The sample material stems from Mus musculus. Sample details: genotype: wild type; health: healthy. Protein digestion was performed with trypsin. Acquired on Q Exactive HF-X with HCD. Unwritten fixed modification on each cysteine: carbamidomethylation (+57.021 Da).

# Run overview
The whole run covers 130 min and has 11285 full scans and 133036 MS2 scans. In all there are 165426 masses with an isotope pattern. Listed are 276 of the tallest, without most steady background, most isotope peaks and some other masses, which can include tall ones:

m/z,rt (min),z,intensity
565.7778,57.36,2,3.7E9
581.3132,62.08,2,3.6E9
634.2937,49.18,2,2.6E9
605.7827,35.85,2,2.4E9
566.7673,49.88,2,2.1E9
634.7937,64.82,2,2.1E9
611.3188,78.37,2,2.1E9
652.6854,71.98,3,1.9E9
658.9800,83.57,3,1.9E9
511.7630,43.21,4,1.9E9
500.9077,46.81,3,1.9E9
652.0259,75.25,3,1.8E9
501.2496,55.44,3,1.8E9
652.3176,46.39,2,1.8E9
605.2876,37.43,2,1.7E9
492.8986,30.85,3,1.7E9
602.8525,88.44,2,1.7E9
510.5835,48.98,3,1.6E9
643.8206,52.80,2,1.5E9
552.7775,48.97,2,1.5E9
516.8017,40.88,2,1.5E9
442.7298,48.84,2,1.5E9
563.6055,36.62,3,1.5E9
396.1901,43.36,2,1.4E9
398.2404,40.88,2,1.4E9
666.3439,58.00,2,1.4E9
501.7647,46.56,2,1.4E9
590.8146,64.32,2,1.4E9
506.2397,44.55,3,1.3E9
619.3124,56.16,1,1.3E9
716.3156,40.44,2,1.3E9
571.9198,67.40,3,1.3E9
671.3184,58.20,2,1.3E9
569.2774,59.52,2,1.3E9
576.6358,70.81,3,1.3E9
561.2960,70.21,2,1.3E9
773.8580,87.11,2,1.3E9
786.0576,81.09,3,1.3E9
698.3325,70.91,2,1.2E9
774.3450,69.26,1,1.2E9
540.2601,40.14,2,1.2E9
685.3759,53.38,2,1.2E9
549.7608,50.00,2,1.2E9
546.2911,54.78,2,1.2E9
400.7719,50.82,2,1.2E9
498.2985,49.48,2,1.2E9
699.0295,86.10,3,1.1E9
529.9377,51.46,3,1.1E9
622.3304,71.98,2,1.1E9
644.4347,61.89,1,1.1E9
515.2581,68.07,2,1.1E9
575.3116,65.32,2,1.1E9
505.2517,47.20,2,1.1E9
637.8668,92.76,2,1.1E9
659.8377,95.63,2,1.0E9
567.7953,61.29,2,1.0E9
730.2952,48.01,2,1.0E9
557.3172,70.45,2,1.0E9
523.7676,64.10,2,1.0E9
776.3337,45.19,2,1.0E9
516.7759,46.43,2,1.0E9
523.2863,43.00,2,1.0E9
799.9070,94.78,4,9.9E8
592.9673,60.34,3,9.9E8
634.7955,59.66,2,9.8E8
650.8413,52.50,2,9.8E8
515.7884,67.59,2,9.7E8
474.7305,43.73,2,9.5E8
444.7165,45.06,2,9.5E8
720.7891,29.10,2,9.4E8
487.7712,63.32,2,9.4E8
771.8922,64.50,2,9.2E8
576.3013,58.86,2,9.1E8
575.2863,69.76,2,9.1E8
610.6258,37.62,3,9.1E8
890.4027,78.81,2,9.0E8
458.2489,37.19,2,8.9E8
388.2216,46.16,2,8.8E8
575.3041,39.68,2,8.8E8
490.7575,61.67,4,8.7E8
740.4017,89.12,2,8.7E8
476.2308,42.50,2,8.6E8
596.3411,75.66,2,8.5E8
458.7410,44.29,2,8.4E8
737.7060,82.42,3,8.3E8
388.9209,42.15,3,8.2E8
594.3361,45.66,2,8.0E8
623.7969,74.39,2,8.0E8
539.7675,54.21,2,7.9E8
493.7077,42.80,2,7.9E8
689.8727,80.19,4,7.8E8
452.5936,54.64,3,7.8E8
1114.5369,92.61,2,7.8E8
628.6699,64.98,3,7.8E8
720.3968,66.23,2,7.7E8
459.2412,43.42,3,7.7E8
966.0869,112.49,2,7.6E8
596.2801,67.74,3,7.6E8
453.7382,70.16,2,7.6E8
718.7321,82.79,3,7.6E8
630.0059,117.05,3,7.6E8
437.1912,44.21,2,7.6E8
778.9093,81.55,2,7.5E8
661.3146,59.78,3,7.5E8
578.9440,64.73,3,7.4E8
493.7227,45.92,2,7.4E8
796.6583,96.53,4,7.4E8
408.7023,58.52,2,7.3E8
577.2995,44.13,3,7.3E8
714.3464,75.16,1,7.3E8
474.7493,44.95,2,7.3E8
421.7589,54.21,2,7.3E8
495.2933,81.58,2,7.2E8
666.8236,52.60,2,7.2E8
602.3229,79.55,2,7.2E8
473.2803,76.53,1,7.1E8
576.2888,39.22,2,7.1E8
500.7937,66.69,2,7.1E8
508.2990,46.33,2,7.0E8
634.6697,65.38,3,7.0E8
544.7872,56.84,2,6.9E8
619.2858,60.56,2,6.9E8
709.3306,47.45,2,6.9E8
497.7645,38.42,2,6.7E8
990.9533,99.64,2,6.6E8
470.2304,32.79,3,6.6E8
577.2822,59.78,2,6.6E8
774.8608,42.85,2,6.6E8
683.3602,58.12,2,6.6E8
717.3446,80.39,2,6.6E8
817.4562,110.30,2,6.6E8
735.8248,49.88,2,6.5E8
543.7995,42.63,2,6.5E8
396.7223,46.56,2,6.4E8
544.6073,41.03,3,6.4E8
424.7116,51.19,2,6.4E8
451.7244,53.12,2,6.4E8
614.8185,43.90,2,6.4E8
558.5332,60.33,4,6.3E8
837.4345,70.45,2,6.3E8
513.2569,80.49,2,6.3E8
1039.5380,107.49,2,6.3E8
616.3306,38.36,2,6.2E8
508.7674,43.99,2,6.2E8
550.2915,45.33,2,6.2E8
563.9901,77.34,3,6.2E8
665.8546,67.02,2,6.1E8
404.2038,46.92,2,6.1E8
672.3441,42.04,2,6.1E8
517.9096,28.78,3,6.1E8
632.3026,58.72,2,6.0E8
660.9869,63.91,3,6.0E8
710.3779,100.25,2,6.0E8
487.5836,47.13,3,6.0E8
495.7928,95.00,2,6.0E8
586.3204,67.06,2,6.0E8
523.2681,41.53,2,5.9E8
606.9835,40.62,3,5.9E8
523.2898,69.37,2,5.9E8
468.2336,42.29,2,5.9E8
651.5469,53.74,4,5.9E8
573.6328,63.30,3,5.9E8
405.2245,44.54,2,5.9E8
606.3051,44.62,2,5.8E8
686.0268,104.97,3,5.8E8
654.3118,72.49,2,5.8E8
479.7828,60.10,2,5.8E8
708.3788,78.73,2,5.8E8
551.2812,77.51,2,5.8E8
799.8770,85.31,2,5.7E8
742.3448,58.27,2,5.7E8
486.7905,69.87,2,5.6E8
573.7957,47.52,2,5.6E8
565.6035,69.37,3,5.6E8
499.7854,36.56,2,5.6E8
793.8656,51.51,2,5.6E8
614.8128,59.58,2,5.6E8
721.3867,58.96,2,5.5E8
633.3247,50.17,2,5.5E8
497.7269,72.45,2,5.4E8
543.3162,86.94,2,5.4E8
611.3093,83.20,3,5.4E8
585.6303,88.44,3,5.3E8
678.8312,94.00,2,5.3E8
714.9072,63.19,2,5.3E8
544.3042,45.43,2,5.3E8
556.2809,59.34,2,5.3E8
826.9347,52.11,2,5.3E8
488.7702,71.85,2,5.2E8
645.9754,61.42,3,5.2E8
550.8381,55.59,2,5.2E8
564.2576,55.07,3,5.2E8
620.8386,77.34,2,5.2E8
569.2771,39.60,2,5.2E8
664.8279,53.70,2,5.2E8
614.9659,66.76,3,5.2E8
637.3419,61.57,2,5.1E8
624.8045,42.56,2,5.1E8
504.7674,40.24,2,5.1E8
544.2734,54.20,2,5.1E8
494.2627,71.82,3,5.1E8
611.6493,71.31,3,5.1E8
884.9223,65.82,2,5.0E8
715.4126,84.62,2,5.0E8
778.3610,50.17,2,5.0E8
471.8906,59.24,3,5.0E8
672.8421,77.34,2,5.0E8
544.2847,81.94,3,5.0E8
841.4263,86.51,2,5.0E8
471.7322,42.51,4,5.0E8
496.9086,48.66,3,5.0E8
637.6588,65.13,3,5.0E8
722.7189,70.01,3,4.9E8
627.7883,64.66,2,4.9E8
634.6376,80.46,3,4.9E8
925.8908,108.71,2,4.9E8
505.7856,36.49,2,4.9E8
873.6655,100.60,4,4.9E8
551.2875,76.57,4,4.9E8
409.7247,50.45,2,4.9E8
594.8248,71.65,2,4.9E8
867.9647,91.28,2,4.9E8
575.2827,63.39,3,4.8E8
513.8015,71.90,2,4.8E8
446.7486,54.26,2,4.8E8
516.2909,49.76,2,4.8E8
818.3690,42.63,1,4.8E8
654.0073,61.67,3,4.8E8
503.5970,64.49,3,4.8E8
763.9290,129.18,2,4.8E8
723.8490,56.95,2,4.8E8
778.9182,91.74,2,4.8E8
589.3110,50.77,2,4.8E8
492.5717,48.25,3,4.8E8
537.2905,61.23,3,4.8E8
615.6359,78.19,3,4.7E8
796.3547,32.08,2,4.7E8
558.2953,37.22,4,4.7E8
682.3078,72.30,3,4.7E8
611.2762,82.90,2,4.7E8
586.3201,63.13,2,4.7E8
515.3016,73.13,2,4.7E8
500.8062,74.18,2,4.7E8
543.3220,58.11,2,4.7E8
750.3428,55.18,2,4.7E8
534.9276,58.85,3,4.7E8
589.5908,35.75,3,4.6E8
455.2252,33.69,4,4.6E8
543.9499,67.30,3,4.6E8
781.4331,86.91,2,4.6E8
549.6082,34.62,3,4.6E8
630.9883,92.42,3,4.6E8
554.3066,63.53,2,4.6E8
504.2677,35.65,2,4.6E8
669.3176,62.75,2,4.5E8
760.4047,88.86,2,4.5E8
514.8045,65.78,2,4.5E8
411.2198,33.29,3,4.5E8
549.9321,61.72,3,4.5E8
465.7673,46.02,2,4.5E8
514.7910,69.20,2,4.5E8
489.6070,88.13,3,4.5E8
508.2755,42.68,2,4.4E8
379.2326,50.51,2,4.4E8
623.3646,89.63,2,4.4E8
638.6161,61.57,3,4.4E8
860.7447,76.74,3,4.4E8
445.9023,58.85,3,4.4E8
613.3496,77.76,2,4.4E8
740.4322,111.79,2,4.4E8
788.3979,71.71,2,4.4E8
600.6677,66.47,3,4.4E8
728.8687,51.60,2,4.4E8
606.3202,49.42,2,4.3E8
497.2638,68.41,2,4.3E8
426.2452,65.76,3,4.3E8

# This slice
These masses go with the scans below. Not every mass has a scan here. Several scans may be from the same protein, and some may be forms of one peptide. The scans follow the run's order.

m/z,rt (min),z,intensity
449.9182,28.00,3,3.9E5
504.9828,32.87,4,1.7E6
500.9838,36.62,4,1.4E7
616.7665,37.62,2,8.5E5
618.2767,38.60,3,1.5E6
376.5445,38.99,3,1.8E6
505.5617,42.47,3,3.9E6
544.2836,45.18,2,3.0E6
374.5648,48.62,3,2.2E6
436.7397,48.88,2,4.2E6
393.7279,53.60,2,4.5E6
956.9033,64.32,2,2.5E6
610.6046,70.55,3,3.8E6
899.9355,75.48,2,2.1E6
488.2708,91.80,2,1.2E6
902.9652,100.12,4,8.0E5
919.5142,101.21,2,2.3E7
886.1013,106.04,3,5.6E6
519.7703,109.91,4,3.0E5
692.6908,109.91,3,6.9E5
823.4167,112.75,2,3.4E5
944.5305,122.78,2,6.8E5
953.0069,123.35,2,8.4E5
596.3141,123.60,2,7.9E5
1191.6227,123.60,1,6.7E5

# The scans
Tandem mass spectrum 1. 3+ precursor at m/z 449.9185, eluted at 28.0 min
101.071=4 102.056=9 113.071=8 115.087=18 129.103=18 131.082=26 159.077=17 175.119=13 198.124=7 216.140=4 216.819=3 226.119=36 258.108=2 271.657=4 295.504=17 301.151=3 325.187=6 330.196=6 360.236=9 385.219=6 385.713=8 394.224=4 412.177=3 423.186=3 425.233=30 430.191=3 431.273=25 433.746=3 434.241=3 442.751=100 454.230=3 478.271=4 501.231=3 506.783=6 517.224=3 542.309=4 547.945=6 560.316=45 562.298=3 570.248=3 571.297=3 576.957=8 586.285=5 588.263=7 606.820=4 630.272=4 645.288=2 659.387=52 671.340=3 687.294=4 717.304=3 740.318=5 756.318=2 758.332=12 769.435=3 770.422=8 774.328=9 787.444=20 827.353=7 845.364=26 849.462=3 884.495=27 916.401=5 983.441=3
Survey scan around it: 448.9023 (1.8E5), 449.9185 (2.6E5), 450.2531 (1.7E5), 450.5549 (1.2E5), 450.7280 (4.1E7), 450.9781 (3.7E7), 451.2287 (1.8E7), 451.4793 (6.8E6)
Proposed peptides:
* IKQFAAQEEKR [about even, 60%]
* something else [about even, 40%]
Ions assigned: y1 +R at 175.12, b6 at 659.39, b6(2+) at 330.20, b7 +Q at 787.44, b7(2+) at 394.22, y5-H2O at 671.34, b7-H2O at 769.44, b7-NH3 at 770.42, b7-H2O(2+) at 385.22, b7-NH3(2+) at 385.71, Imm-Q at 101.07, Imm-E at 102.06

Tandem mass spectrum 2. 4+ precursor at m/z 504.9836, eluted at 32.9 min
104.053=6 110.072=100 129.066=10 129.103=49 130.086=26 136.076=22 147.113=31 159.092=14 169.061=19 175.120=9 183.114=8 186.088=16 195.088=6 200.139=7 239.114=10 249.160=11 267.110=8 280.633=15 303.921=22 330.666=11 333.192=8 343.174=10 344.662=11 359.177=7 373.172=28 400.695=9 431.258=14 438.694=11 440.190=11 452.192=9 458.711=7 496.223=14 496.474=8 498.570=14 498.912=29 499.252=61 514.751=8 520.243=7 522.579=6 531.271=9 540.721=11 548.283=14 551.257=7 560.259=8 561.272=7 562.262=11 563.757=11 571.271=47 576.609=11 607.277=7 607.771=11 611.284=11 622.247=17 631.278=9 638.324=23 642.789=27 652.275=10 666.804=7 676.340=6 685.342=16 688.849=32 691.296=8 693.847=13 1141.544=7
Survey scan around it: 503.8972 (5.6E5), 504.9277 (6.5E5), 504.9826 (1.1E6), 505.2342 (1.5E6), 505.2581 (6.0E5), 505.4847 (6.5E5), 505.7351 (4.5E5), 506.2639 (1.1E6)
Proposed peptides:
* GQHEVHGMP(+15.99)SANAHNTWK [about even, 60%]
* GQHEVHGM(+15.99)PSANAHNTWK [less likely, 35%]
The site of the modification is ambiguous.
Ions assigned for the leading candidate: y1 +K at 147.11, y2 +W at 333.19, y4 +NT at 548.28, y5 +H at 685.34, y5(2+) at 343.17, y9(2+) at 514.75, y10 +P(+15.99) at 1141.54, y10(2+) at 571.27, y14(3+) at 522.58, y16(3+) +HE at 611.28, y16(4+) at 458.71, b2 +GQ at 186.09, b4 +HE at 452.19, b5 +V at 551.26, b6(2+) +H at 344.66, b7(2+) +G at 373.17, b8(2+) +M at 438.69, b12(2+) at 631.28, y1-H2O at 129.10, y1-NH3 at 130.09, y10-H2O(2+) at 562.26, b2-NH3 at 169.06, internal HG at 195.09, internal HE-CO at 239.11, internal HE at 267.11, Imm-M at 104.05, Imm-H at 110.07, Imm-W at 159.09

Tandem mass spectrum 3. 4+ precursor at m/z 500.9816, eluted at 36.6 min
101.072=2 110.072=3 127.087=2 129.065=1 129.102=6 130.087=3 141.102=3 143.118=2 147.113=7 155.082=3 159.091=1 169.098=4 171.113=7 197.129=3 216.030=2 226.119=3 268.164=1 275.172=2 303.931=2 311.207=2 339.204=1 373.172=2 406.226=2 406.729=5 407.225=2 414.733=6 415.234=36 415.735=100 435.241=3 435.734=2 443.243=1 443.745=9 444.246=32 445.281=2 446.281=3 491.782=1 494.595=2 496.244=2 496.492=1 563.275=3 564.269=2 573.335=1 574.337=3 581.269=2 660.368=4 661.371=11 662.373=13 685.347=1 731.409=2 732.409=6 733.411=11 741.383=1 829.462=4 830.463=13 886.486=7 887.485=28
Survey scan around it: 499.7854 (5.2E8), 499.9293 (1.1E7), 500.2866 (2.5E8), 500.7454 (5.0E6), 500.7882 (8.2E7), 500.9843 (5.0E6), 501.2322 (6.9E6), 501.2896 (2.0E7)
Proposed peptides:
* GQHEVHGMPSANAHNTWK [about even, 60%]
* something else [about even, 40%]
Ions assigned: y1 +K at 147.11, y5 at 685.35, y10(2+) at 563.28, b7(2+) at 373.17, y1-H2O at 129.10, y1-NH3 at 130.09, Imm-Q at 101.07, Imm-H at 110.07, Imm-W at 159.09
Probable second peptide in the scan: IGPASQGLQK/2 at m/z 499.79, with b2 at 171.11, b3 at 268.16, y2 at 275.17, b4 at 339.20, y5 at 573.34, y6 at 660.37, y7 at 731.41

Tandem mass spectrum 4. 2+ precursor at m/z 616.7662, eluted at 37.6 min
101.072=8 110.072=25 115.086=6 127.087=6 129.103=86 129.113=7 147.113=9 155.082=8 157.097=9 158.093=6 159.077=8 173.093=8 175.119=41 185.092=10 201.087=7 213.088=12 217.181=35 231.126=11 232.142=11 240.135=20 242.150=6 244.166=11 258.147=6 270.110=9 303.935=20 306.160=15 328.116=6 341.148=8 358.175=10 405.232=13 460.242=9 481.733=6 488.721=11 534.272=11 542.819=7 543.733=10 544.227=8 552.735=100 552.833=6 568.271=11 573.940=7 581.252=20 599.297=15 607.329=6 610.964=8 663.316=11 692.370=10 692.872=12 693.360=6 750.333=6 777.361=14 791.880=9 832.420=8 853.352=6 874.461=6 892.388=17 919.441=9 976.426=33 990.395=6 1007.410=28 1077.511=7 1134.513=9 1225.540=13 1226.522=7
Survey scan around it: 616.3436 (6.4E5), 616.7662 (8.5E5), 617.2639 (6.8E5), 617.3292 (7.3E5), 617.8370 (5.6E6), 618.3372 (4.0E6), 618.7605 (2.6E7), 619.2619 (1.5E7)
Proposed peptides:
* AGPDDNEEVMR [almost certain, 99%]
Ions assigned: y1 +R at 175.12, y2 +M at 306.16, y3 +V at 405.23, y4 +E at 534.27, y5 +E at 663.32, y6 +N at 777.36, y7 +D at 892.39, y8 +D at 1007.41, y9(2+) +P at 552.74, y10(2+) +G at 581.25, b4 at 341.15, y1-NH3 at 158.09, y8-NH3 at 990.40, y9-H2O(2+) at 543.73, y9-NH3(2+) at 544.23, a2 at 101.07, internal GPD at 270.11, internal PDD at 328.12, Imm-R at 129.11

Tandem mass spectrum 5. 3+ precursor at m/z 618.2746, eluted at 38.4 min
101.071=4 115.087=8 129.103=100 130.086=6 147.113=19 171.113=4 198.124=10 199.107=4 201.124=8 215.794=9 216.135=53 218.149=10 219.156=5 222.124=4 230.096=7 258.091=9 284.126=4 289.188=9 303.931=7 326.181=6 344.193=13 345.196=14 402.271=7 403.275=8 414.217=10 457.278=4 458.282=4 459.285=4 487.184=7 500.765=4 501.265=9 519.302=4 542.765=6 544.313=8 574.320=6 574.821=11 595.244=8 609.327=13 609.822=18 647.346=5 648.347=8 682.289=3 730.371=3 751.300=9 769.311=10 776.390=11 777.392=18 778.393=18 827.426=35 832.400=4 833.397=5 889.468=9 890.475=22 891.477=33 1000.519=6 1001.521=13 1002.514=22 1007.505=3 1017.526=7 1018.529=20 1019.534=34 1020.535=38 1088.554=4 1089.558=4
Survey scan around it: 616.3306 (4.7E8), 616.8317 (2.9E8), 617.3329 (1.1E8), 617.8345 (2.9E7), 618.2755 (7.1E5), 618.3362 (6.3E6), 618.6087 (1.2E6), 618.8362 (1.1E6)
Proposed peptides:
* GHEDGVSSPCPGEPNVSK [highly likely, 90%]
Ions assigned: y1 +K at 147.11, y5 at 544.31, y7 +GE at 730.37, y8 +P at 827.43, y8(2+) at 414.22, y10(2+) +PC at 542.77, b6 at 595.24, b7 +S at 682.29, b8 +S at 769.31, y1-H2O at 129.10, y1-NH3 at 130.09, y2-H2O at 216.14, b8-H2O at 751.30, internal PGE at 284.13

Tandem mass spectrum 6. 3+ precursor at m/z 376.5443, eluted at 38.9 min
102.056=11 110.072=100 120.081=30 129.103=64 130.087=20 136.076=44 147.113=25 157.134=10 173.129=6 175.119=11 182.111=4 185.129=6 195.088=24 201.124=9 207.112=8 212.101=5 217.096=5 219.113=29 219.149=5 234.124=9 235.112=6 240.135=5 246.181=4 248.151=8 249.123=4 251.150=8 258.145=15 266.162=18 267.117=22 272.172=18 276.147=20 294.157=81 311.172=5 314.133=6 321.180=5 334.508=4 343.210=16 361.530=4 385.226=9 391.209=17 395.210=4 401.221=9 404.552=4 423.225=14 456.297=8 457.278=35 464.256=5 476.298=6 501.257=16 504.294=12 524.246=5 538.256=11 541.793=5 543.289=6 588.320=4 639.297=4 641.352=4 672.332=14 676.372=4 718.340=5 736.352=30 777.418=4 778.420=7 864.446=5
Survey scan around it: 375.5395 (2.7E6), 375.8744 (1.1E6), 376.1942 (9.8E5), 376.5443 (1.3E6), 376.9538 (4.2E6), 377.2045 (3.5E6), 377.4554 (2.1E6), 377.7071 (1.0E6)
Proposed peptides:
* SLRGEELAPR [highly likely, 90%]
Ions assigned: y1 +R at 175.12, y2 +P at 272.17, y3 +A at 343.21, y4 +L at 456.30, y8(2+) at 464.26, b2 +SL at 201.12, b5 +RGE at 543.29, b6 +E at 672.33, a2 at 173.13, Imm-E at 102.06

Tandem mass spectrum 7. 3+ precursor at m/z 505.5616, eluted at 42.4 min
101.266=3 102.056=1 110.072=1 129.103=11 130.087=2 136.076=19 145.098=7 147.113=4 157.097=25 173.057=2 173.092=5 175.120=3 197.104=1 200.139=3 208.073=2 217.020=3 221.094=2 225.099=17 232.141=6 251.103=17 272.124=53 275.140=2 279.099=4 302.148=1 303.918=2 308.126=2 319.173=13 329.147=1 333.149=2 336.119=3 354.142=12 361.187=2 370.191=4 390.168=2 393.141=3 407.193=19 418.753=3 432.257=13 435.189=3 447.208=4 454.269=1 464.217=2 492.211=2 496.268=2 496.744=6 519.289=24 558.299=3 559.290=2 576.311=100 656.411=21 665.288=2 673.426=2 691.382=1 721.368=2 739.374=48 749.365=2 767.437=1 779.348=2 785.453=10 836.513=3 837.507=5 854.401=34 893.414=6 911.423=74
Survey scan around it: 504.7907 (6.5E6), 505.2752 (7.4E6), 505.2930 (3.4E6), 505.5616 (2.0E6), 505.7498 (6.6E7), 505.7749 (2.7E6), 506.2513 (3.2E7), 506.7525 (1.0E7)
Proposed peptides:
* RYICGEAPDYDR [highly likely, 90%]
Ions assigned: y1 +R at 175.12, y5 at 665.29, y5(2+) at 333.15, b6 at 779.35, Imm-E at 102.06, Imm-Y at 136.08
Probable second peptide in the scan: VGDYGSLSGR/2 at m/z 505.75, with b2 at 157.10, y2 at 232.14, b3 at 272.12, y3 at 319.17, y4 at 432.26, b4 at 435.19, b5 at 492.21, y5 at 519.29, y6 at 576.31, y7 at 739.37, y8 at 854.40, y9 at 911.42

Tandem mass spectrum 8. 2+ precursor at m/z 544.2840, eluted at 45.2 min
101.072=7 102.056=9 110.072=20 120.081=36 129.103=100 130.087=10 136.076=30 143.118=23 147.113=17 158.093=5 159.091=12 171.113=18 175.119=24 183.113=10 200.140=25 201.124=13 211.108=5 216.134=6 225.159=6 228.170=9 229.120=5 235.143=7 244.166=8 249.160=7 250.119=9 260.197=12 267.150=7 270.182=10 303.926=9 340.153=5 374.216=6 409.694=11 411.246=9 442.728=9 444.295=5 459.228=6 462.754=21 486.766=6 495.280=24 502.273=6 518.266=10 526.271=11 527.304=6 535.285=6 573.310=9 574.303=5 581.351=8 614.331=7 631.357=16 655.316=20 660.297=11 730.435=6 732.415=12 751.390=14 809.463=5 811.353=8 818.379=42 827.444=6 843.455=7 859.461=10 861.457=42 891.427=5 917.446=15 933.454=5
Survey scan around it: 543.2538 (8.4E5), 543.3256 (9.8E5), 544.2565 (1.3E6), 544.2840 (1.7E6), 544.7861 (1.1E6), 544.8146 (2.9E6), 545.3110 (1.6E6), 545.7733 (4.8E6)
Proposed peptides:
* GLVYEDVHR [highly likely, 90%]
Ions assigned: y1 +R at 175.12, y3 +VH at 411.25, y4 +D at 526.27, y5 +E at 655.32, y6 +Y at 818.38, y6(2+) at 409.69, y7 +V at 917.45, y7(2+) at 459.23, b2 +GL at 171.11, b3 +V at 270.18, y1-NH3 at 158.09, a2 at 143.12, Imm-E at 102.06, Imm-H at 110.07, Imm-Y at 136.08

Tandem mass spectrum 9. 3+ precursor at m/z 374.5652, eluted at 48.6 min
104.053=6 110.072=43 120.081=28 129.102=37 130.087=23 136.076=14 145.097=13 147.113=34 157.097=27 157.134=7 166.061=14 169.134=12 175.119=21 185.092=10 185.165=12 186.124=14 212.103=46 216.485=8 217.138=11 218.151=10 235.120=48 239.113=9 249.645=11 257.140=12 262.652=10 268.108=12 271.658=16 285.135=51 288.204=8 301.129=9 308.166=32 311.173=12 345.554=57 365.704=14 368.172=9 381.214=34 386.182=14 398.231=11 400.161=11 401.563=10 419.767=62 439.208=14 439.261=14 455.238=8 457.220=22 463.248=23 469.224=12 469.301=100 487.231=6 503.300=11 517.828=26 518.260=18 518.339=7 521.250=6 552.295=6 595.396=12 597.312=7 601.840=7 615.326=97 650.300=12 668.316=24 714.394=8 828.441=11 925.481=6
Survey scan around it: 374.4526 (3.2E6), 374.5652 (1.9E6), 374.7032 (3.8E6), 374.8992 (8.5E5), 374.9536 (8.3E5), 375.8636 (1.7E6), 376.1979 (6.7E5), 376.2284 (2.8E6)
Proposed peptides:
* SPVSRPPLIR [almost certain, 99%]
Ions assigned: y1 +R at 175.12, y2 +I at 288.20, y5 +PPL at 595.40, y7(2+) +SR at 419.77, y8(2+) +V at 469.30, y9(2+) +P at 517.83, y9(3+) at 345.55, b2 +SP at 185.09, a2 at 157.10
Probable second peptide in the scan: LFHTAPNVPHYAK/4 at m/z 374.45, with y1 at 147.11, y2 at 218.15, y3 at 381.21, y5 at 615.33, y6 at 714.39, y7 at 828.44

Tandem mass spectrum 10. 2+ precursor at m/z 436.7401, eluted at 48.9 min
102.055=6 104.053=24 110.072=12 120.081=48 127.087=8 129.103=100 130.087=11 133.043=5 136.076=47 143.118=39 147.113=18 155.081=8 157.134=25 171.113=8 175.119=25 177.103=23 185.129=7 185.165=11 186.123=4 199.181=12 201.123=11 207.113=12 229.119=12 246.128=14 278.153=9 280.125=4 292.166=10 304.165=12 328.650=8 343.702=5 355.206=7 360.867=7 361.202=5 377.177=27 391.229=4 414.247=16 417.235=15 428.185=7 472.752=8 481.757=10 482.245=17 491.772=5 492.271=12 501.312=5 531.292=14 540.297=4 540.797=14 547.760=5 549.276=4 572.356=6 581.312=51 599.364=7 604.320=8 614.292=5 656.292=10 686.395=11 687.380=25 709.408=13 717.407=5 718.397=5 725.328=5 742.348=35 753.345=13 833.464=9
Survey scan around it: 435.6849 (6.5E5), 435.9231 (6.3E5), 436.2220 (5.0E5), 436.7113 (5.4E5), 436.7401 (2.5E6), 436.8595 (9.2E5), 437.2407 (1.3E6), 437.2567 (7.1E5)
Proposed peptides:
* YKVGFMK [almost certain, 99%]
Ions assigned: y1 +K at 147.11, y2 +M at 278.15, y4 +GF at 482.25, y5 +V at 581.31, y6 +K at 709.41, y6(2+) at 355.21, b2 +YK at 292.17, y1-H2O at 129.10, y1-NH3 at 130.09, internal VGF at 304.17, Imm-M at 104.05, Imm-F at 120.08, Imm-Y at 136.08

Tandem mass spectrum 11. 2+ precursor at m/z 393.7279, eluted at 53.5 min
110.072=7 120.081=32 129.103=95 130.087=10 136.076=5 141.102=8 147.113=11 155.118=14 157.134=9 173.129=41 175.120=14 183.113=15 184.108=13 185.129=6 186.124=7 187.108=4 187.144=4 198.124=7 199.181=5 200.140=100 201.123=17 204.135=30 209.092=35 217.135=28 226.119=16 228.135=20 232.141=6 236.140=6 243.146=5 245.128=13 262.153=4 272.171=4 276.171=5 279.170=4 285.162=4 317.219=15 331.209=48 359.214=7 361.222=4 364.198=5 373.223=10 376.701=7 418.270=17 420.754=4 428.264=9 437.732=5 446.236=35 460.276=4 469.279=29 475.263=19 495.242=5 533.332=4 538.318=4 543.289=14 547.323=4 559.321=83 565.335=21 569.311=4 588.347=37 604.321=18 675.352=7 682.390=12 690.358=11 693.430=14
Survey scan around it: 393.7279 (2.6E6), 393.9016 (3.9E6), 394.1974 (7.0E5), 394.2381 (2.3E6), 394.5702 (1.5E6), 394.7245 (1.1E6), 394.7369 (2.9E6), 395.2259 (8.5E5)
Proposed peptides:
* NIIDVGR [almost certain, 98%]
Ions assigned: y1 +R at 175.12, y2 +G at 232.14, y3 +V at 331.21, y4 +D at 446.24, y5 +I at 559.32, b2 +NI at 228.14, a2 at 200.14

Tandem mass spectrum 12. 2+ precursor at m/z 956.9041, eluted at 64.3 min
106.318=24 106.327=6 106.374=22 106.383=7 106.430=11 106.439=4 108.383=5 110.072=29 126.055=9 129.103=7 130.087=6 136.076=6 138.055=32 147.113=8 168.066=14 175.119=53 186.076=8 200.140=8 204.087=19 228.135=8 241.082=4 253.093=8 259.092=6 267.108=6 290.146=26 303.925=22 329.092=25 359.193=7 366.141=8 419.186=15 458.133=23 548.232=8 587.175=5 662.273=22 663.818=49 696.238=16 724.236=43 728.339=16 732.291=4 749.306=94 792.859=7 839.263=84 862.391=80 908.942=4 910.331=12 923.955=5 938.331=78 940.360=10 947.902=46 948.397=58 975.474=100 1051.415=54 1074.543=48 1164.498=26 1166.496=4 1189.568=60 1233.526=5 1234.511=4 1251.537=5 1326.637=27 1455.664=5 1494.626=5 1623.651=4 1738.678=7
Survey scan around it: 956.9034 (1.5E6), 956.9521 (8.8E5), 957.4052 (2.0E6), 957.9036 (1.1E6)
Proposed peptides:
* CGQ(-17.03)EEHDVLLSNEEDR [more likely than not, 75%]
* something else [less likely, 25%]
Ions assigned: y1 +R at 175.12, y2 +D at 290.15, y3 +E at 419.19, y4 +E at 548.23, y5 +N at 662.27, y6 +S at 749.31, y7 +L at 862.39, y8 +L at 975.47, y9 +V at 1074.54, y10 +D at 1189.57, y11 +H at 1326.64, y11(2+) at 663.82, y12 +E at 1455.66, y12(2+) at 728.34, y13(2+) +E at 792.86, b3 +CGQ(-17.03) at 329.09, b4 +E at 458.13, b5 +E at 587.18, b6 +H at 724.24, b7 +D at 839.26, b8 +V at 938.33, b9 +L at 1051.42, b10 +L at 1164.50, b11 +S at 1251.54, b13 +NE at 1494.63, b14 +E at 1623.65, b15 +D at 1738.68, b11-H2O at 1233.53, b11-NH3 at 1234.51, a6 at 696.24, a8 at 910.33, precursor-H2O(2+) at 947.90, precursor-NH3(2+) at 948.40, internal Q(-17.03)E at 241.08, internal HD at 253.09, internal EE at 259.09, internal EH at 267.11, Imm-H at 110.07

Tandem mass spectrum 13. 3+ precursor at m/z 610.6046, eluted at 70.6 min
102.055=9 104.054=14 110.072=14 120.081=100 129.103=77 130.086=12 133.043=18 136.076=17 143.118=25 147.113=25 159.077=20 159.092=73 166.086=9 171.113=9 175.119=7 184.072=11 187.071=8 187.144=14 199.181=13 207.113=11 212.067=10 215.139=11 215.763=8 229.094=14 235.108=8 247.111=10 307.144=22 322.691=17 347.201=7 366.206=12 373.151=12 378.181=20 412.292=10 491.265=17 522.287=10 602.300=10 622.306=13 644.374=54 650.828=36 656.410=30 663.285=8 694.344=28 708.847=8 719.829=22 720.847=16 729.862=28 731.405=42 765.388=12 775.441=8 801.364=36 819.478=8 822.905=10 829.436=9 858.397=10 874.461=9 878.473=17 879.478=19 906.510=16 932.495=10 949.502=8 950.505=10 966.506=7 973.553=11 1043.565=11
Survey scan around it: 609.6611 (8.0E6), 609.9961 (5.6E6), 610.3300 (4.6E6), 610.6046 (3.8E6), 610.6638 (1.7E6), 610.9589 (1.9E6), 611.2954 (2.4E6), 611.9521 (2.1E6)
Proposed peptides:
* NNYLREEECMLACK [almost certain, 99%]
Ions assigned: y1 +K at 147.11, y2 +C at 307.14, y3 +A at 378.18, y4 +L at 491.27, y5 +M at 622.31, y10(2+) at 663.29, y11(2+) +L at 719.83, y12(2+) +Y at 801.36, b2 +NN at 229.09, y1-H2O at 129.10, y1-NH3 at 130.09, b2-NH3 at 212.07, Imm-E at 102.06, Imm-M at 104.05, Imm-C(cam) at 133.04, Imm-Y at 136.08
Probable second peptide in the scan: DAWASPCHSYPLVATR/3 at m/z 610.96, with y1 at 175.12, b2 at 187.07, y3 at 347.20, b3 at 373.15, y6 at 656.41, y7 at 819.48, y8 at 906.51, y9 at 1043.57

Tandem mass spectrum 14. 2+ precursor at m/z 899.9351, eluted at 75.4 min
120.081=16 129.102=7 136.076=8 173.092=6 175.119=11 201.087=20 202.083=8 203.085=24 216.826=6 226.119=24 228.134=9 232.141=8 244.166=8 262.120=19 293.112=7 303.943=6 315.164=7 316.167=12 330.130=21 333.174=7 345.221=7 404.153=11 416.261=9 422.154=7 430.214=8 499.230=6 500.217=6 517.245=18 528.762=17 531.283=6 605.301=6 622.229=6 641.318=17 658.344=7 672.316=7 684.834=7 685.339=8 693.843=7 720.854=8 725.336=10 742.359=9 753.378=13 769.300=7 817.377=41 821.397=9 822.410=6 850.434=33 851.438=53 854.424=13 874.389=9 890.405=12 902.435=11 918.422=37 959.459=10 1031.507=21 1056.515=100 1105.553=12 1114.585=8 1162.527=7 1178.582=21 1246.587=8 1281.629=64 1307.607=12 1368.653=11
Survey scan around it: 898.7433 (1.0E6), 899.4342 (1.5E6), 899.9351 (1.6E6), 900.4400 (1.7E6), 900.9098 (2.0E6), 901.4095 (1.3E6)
Proposed peptides:
* MALNSPQPGPAEMELGR via the M+1 peak [almost certain, 99%]
Ions assigned: y1 +R at 175.12, y2 +G at 232.14, y3 +L at 345.22, y5 +ME at 605.30, y8 +PAE at 902.44, y9 +G at 959.46, y10 +P at 1056.52, y10(2+) at 528.76, y12 +PQ at 1281.63, y12(2+) at 641.32, y13 +S at 1368.65, y13(2+) at 684.83, b2 +MA at 203.09, b3 +L at 316.17, b4 +N at 430.21, b5 +S at 517.25, b7 +PQ at 742.36, b5-H2O at 499.23, b5-NH3 at 500.22, b7-NH3 at 725.34, b8-H2O at 821.40, internal GPA at 226.12, y13(2+)+i at 685.34

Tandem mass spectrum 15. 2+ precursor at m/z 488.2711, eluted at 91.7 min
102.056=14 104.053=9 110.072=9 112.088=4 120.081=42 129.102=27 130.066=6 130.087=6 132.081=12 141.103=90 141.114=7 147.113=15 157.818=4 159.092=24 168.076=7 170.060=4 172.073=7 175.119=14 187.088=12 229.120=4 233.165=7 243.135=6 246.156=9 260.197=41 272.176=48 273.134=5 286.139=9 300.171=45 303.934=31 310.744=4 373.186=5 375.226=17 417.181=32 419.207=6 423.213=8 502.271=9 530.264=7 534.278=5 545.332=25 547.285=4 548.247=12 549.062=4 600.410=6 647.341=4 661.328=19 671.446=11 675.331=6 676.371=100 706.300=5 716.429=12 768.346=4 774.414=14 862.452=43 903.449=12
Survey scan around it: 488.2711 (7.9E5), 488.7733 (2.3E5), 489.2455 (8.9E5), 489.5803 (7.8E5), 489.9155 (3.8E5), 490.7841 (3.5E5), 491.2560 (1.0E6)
Proposed peptides:
* IWMGIDLK [almost certain, 99%]
Ions assigned: y1 +K at 147.11, y2 +L at 260.20, y3 +D at 375.23, y5 +GI at 545.33, y6 +M at 676.37, y7 +W at 862.45, b2 +IW at 300.17, y1-H2O at 129.10, y1-NH3 at 130.09, y7-NH3(2+) at 423.21, a2 at 272.18, internal ID at 229.12, internal GID at 286.14, internal MGID at 417.18, Imm-M at 104.05, Imm-W at 159.09

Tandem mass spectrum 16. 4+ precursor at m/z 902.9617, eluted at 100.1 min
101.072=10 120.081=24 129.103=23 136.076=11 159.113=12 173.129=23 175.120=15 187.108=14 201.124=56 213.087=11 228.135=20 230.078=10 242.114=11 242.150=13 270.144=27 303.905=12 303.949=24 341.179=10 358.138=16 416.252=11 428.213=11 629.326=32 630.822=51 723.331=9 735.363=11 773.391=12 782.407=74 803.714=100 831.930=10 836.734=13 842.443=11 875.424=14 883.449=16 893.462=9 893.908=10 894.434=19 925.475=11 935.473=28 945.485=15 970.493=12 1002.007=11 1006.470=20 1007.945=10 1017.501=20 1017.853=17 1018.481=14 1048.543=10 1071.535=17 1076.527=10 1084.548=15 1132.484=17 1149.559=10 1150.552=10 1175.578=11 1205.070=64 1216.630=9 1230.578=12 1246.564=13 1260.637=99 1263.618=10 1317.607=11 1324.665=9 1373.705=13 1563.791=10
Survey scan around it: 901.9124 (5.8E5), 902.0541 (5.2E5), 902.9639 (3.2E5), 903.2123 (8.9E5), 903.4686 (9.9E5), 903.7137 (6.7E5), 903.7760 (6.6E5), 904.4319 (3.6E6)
Proposed peptides:
* VSTASLTSVDPSGHVIDLVNDQLPDISISEEDKK [about even, 60%]
* something else [about even, 40%]
Ions assigned: y6 at 735.36, y8 +SI at 935.47, y9 +I at 1048.54, y11 +PD at 1260.64, y11(2+) at 630.82, y12 +L at 1373.71, y24(2+) at 1324.67, y24(3+) at 883.45, y28(3+) at 1017.50, b2 +VS at 187.11, y1-H2O at 129.10, b3-H2O at 270.14, b4-H2O at 341.18, b5-H2O at 428.21, a2 at 159.11, internal PSG at 242.11, internal NDQ at 358.14, Imm-Q at 101.07

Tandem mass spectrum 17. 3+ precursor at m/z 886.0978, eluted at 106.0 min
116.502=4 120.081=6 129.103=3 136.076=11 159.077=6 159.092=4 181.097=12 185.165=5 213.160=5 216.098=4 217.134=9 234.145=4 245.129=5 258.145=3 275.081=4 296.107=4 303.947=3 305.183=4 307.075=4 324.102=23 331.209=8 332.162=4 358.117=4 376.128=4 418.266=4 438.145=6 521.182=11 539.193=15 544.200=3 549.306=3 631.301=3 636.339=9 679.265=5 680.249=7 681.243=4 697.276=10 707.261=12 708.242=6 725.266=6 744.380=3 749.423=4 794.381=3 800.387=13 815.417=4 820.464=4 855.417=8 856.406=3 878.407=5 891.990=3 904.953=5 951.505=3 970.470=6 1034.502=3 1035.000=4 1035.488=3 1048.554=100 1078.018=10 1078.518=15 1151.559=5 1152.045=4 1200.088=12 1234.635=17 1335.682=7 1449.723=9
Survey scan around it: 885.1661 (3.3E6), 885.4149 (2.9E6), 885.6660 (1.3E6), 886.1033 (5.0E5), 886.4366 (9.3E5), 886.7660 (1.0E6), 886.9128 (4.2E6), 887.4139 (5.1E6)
Proposed peptides:
* TGVPFSQMVFFDDENRNIIDVGR [highly likely, 90%]
Ions assigned: y3 +VGR at 331.21, y14(2+) at 855.42, y15(2+) +V at 904.95, y16(2+) +M at 970.47, y17(2+) +Q at 1034.50, y18(2+) +S at 1078.02, y19(2+) +F at 1151.56, y20(2+) +P at 1200.09, y20(3+) at 800.39, b2 +TG at 159.08, b3 +V at 258.15, Imm-F at 120.08, y17(2+)+i at 1035.00, y18(2+)+i at 1078.52
Probable second peptide in the scan: YCNTWPMAISMLASK/2 at m/z 886.91, with y2 at 234.15, y3 at 305.18, b2 at 324.10, y4 at 418.27, b3 at 438.15, b4 at 539.19, y5 at 549.31, y6 at 636.34, y7 at 749.42, y8 at 820.46, y9 at 951.51, y10 at 1048.55, y11 at 1234.64, y12 at 1335.68, y13 at 1449.72

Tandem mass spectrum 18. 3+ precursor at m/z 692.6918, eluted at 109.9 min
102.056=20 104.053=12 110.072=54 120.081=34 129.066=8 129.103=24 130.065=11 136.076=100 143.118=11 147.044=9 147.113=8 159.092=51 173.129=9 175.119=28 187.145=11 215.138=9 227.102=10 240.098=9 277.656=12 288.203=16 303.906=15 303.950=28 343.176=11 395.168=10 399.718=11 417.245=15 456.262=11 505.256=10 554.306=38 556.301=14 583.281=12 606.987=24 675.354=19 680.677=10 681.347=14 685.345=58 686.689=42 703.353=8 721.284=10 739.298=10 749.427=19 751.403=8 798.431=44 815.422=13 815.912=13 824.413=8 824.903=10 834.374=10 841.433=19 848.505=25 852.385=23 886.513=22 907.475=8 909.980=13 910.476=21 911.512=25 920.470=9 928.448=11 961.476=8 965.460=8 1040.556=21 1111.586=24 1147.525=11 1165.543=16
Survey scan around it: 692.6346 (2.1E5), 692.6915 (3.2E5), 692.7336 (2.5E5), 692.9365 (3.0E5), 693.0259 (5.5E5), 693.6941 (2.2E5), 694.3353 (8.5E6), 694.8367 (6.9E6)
Proposed peptides:
* EQHSQELLAELLMHLER [almost certain, 99%]
Ions assigned: y1 +R at 175.12, y3 +LE at 417.25, y4 +H at 554.31, y4(2+) at 277.66, y5 +M at 685.35, y5(2+) at 343.18, y6 +L at 798.43, y6(2+) at 399.72, y7 +L at 911.51, y7(2+) at 456.26, y8 +E at 1040.56, y9 +A at 1111.59, y9(2+) at 556.30, y15(2+) at 909.98, y15(3+) at 606.99, b3 +EQH at 395.17, b6 +SQE at 739.30, b7 +L at 852.39, b8 +L at 965.46, b10 +AE at 1165.54, b10(2+) at 583.28, b2-H2O at 240.10, b6-H2O at 721.28, b7-H2O at 834.37, b10-H2O at 1147.53, a1 at 102.06, precursor-H2O(3+) at 686.69, Imm-M at 104.05, Imm-H at 110.07, y15(2+)+i at 910.48

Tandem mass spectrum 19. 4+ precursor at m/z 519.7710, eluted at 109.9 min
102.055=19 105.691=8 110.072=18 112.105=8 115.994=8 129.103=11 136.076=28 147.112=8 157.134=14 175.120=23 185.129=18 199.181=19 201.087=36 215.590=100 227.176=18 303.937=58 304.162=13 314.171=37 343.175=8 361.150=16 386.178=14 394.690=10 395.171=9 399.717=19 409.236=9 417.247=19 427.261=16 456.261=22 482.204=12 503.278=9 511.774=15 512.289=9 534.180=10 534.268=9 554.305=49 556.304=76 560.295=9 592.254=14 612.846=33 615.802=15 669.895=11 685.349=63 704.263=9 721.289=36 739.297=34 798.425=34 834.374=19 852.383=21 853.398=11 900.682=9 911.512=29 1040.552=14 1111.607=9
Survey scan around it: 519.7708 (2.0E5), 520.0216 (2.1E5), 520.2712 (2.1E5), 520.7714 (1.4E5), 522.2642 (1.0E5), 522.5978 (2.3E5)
Same neutral mass as scan 18, in a different charge state and at about the same time. Shared peaks include that scan's y5(2+), y6, y6(2+), y7, y7(2+), y8, y9 and y9(2+).
Proposed peptides:
* EQHSQELLAELLMHLER [almost certain, 99%]
Ions assigned: y1 +R at 175.12, y2 +E at 304.16, y3 +L at 417.25, y4 +H at 554.31, y5 +M at 685.35, y5(2+) at 343.18, y6 +L at 798.43, y6(2+) at 399.72, y7 +L at 911.51, y7(2+) at 456.26, y8 +E at 1040.55, y9 +A at 1111.61, y9(2+) at 556.30, y10(2+) +L at 612.85, b3 +EQH at 395.17, b4 +S at 482.20, b6 +QE at 739.30, b7 +L at 852.38, y8-H2O(2+) at 511.77, b5-H2O at 592.25, b6-H2O at 721.29, b6-H2O(2+) at 361.15, b7-H2O at 834.37, a1 at 102.06, internal LA-CO at 157.13, internal LA at 185.13, internal LL-CO at 199.18, internal AE at 201.09, internal LL at 227.18, internal LAE at 314.17, Imm-H at 110.07

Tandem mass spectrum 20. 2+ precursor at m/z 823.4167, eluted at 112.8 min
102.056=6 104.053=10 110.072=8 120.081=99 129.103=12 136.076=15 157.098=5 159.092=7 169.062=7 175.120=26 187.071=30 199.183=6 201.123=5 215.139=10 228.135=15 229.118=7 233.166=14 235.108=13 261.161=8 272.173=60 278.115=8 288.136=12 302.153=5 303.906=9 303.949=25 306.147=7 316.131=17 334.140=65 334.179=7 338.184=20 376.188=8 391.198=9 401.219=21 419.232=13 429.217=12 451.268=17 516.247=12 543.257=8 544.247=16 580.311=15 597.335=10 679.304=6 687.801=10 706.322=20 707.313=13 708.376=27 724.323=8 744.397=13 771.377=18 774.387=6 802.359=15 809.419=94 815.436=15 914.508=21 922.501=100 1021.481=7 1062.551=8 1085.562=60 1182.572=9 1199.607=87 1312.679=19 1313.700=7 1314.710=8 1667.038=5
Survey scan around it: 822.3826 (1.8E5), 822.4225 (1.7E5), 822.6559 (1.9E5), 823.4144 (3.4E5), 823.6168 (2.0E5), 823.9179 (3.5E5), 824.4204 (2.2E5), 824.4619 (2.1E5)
Proposed peptides:
* EGFINYLTQELYR [almost certain, 99%]
Ions assigned: y1 +R at 175.12, y2 +Y at 338.18, y3 +L at 451.27, y4 +E at 580.31, y5 +Q at 708.38, y6 +T at 809.42, y7 +L at 922.50, y8 +Y at 1085.56, y9 +N at 1199.61, y10 +I at 1312.68, b2 +EG at 187.07, b3 +F at 334.14, b6 +INY at 724.32, y9-NH3 at 1182.57, b2-H2O at 169.06, b3-H2O at 316.13, b4-H2O at 429.22, b5-H2O at 543.26, b5-NH3 at 544.25, b6-H2O at 706.32, b6-NH3 at 707.31, a1 at 102.06, a3 at 306.15, internal LT at 215.14, internal IN at 228.14, internal FI-CO at 233.17, internal FI at 261.16, internal NY at 278.12, internal INY at 391.20, Imm-F at 120.08, Imm-Y at 136.08

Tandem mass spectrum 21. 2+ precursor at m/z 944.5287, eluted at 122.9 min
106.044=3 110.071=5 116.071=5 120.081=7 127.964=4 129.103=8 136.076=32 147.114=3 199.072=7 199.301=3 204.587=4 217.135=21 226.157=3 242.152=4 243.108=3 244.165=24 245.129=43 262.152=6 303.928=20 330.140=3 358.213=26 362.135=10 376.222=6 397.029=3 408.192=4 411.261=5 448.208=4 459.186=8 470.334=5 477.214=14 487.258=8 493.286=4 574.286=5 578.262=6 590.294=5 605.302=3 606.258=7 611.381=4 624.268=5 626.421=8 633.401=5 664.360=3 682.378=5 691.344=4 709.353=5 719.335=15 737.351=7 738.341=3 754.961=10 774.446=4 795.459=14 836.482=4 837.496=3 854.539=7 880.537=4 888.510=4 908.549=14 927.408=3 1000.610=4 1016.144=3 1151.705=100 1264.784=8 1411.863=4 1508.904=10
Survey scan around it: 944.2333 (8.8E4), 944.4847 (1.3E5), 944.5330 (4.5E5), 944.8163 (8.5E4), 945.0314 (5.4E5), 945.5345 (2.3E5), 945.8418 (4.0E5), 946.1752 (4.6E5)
Proposed peptides:
* ESYPFLPTVIDGVLLPK [almost certain, 99%]
Ions assigned: y1 +K at 147.11, y2 +P at 244.17, y4 +LL at 470.33, y6 +GV at 626.42, y8 +ID at 854.54, y11 +PTV at 1151.71, y12 +L at 1264.78, y13 +F at 1411.86, y14 +P at 1508.90, y14(2+) at 754.96, y15(2+) +Y at 836.48, b5 at 624.27, b6 +L at 737.35, y1-H2O at 129.10, y2-H2O at 226.16, y8-NH3 at 837.50, b2-H2O at 199.07, b3-H2O at 362.14, b4-H2O at 459.19, b5-H2O at 606.26, b6-H2O at 719.34, a6 at 709.35, internal PF-CO at 217.14, internal PF at 245.13, internal PFL at 358.21, internal YPF at 408.19, internal LPTV at 411.26, Imm-F at 120.08, Imm-Y at 136.08

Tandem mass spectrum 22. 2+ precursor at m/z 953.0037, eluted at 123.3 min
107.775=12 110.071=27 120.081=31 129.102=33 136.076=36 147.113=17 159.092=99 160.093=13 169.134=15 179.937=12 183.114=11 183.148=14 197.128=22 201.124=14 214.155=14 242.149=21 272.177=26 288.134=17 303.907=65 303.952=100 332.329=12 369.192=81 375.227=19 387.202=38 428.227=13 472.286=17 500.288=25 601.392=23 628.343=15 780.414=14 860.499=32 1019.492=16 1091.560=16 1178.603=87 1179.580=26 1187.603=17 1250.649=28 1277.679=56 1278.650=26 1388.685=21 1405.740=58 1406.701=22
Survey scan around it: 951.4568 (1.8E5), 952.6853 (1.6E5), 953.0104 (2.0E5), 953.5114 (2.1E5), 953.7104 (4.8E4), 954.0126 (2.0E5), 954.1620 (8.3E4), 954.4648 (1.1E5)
Proposed peptides:
* VTWIQVSTMEELLDLK [almost certain, 99%]
Ions assigned: y1 +K at 147.11, y3 +DL at 375.23, y5 +LL at 601.39, y9 at 1091.56, y10 +S at 1178.60, y11 +V at 1277.68, y12 +Q at 1405.74, b2 +VT at 201.12, b3 +W at 387.20, b4 +I at 500.29, b5 +Q at 628.34, y1-H2O at 129.10, y12-NH3 at 1388.69, b2-H2O at 183.11, b3-H2O at 369.19, internal IQ-CO at 214.16, internal IQ at 242.15, internal TW at 288.13, internal WIQ at 428.23, Imm-W at 159.09, Imm-W+i at 160.09

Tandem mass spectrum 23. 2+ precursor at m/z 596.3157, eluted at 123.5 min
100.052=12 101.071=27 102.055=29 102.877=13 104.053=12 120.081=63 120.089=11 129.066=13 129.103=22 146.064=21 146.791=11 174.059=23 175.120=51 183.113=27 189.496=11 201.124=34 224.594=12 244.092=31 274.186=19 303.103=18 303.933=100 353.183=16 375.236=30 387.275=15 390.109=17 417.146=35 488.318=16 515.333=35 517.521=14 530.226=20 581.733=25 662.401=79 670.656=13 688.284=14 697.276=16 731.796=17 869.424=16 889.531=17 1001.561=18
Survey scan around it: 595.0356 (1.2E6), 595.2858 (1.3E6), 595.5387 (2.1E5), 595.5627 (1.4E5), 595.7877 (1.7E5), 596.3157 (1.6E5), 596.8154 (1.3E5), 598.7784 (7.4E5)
Proposed peptides:
* (+42.01)-MENLFQLVR [almost certain, 99%]
Ions assigned: y1 +R at 175.12, y2 +V at 274.19, y3 +L at 387.28, y4 +Q at 515.33, y5 +F at 662.40, y7 +NL at 889.53, b1 +(+42.01)-M at 174.06, b2 +E at 303.10, b3 +N at 417.15, b4 +L at 530.23, a1 at 146.06, internal EN at 244.09, Imm-Q at 101.07, Imm-E at 102.06, Imm-M at 104.05, Imm-F at 120.08

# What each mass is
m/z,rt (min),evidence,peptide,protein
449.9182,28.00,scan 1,IKQFAAQEEKR (uncertain),"Slk, if the peptide is right"
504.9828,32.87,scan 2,GQHEVHGMP(+15.99)SANAHNTWK (site uncertain),Sdf2l1
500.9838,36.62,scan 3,GQHEVHGMPSANAHNTWK (uncertain),"Sdf2l1, if the peptide is right"
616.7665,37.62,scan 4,AGPDDNEEVMR,Gtf2e1
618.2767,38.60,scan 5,GHEDGVSSPCPGEPNVSK,Irag1
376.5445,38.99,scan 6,SLRGEELAPR,Lurap1l
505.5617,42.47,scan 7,RYICGEAPDYDR,Gstm5
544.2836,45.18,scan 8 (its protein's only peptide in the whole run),GLVYEDVHR,Arhgef10l (rests on one peptide)
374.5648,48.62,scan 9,SPVSRPPLIR,Irag1
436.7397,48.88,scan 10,YKVGFMK,Xdh
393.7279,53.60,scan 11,NIIDVGR,Mdp1
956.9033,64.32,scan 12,CGQ(-17.03)EEHDVLLSNEEDR (uncertain),"Tes, if the peptide is right"
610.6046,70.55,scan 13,NNYLREEECMLACK,Spint1
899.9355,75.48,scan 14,MALNSPQPGPAEMELGR via the M+1 peak,Irag1
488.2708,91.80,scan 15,IWMGIDLK,Spint1
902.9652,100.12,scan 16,VSTASLTSVDPSGHVIDLVNDQLPDISISEEDKK (uncertain),"Irag1, if the peptide is right"
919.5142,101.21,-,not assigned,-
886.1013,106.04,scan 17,TGVPFSQMVFFDDENRNIIDVGR,Mdp1
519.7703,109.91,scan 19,EQHSQELLAELLMHLER,Tbrg4
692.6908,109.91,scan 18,EQHSQELLAELLMHLER,Tbrg4
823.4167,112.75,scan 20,EGFINYLTQELYR,Spint1
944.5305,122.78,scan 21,ESYPFLPTVIDGVLLPK,Ces1
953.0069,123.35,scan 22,VTWIQVSTMEELLDLK,Xdh
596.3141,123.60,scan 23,(+42.01)-MENLFQLVR,Naxd
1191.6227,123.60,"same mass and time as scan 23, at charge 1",(+42.01)-MENLFQLVR,Naxd

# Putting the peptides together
- Scans 5, 9 and 14: 3 peptides of Inositol 1,4,5-triphosphate receptor associated 1 (Irag1, Q9WUX5). These scans cover residues 225-242, 304-320 and 370-379 of its 899 residues. Scan 16 may belong here too.
- Scans 10 and 22: 2 peptides of Xanthine dehydrogenase/oxidase (Xdh, Q00519). These scans cover residues 236-251 and 849-855 of its 1335 residues.
- Scans 11 and 17: 2 peptides of Magnesium-dependent phosphatase 1 (Mdp1, Q9D967). These scans cover residues 111-133 of its 164 residues.
- Scans 13, 15 and 20: 3 peptides of Kunitz-type protease inhibitor 1 (Spint1, Q9R097). These scans cover residues 129-141, 159-166 and 282-295 of its 507 residues.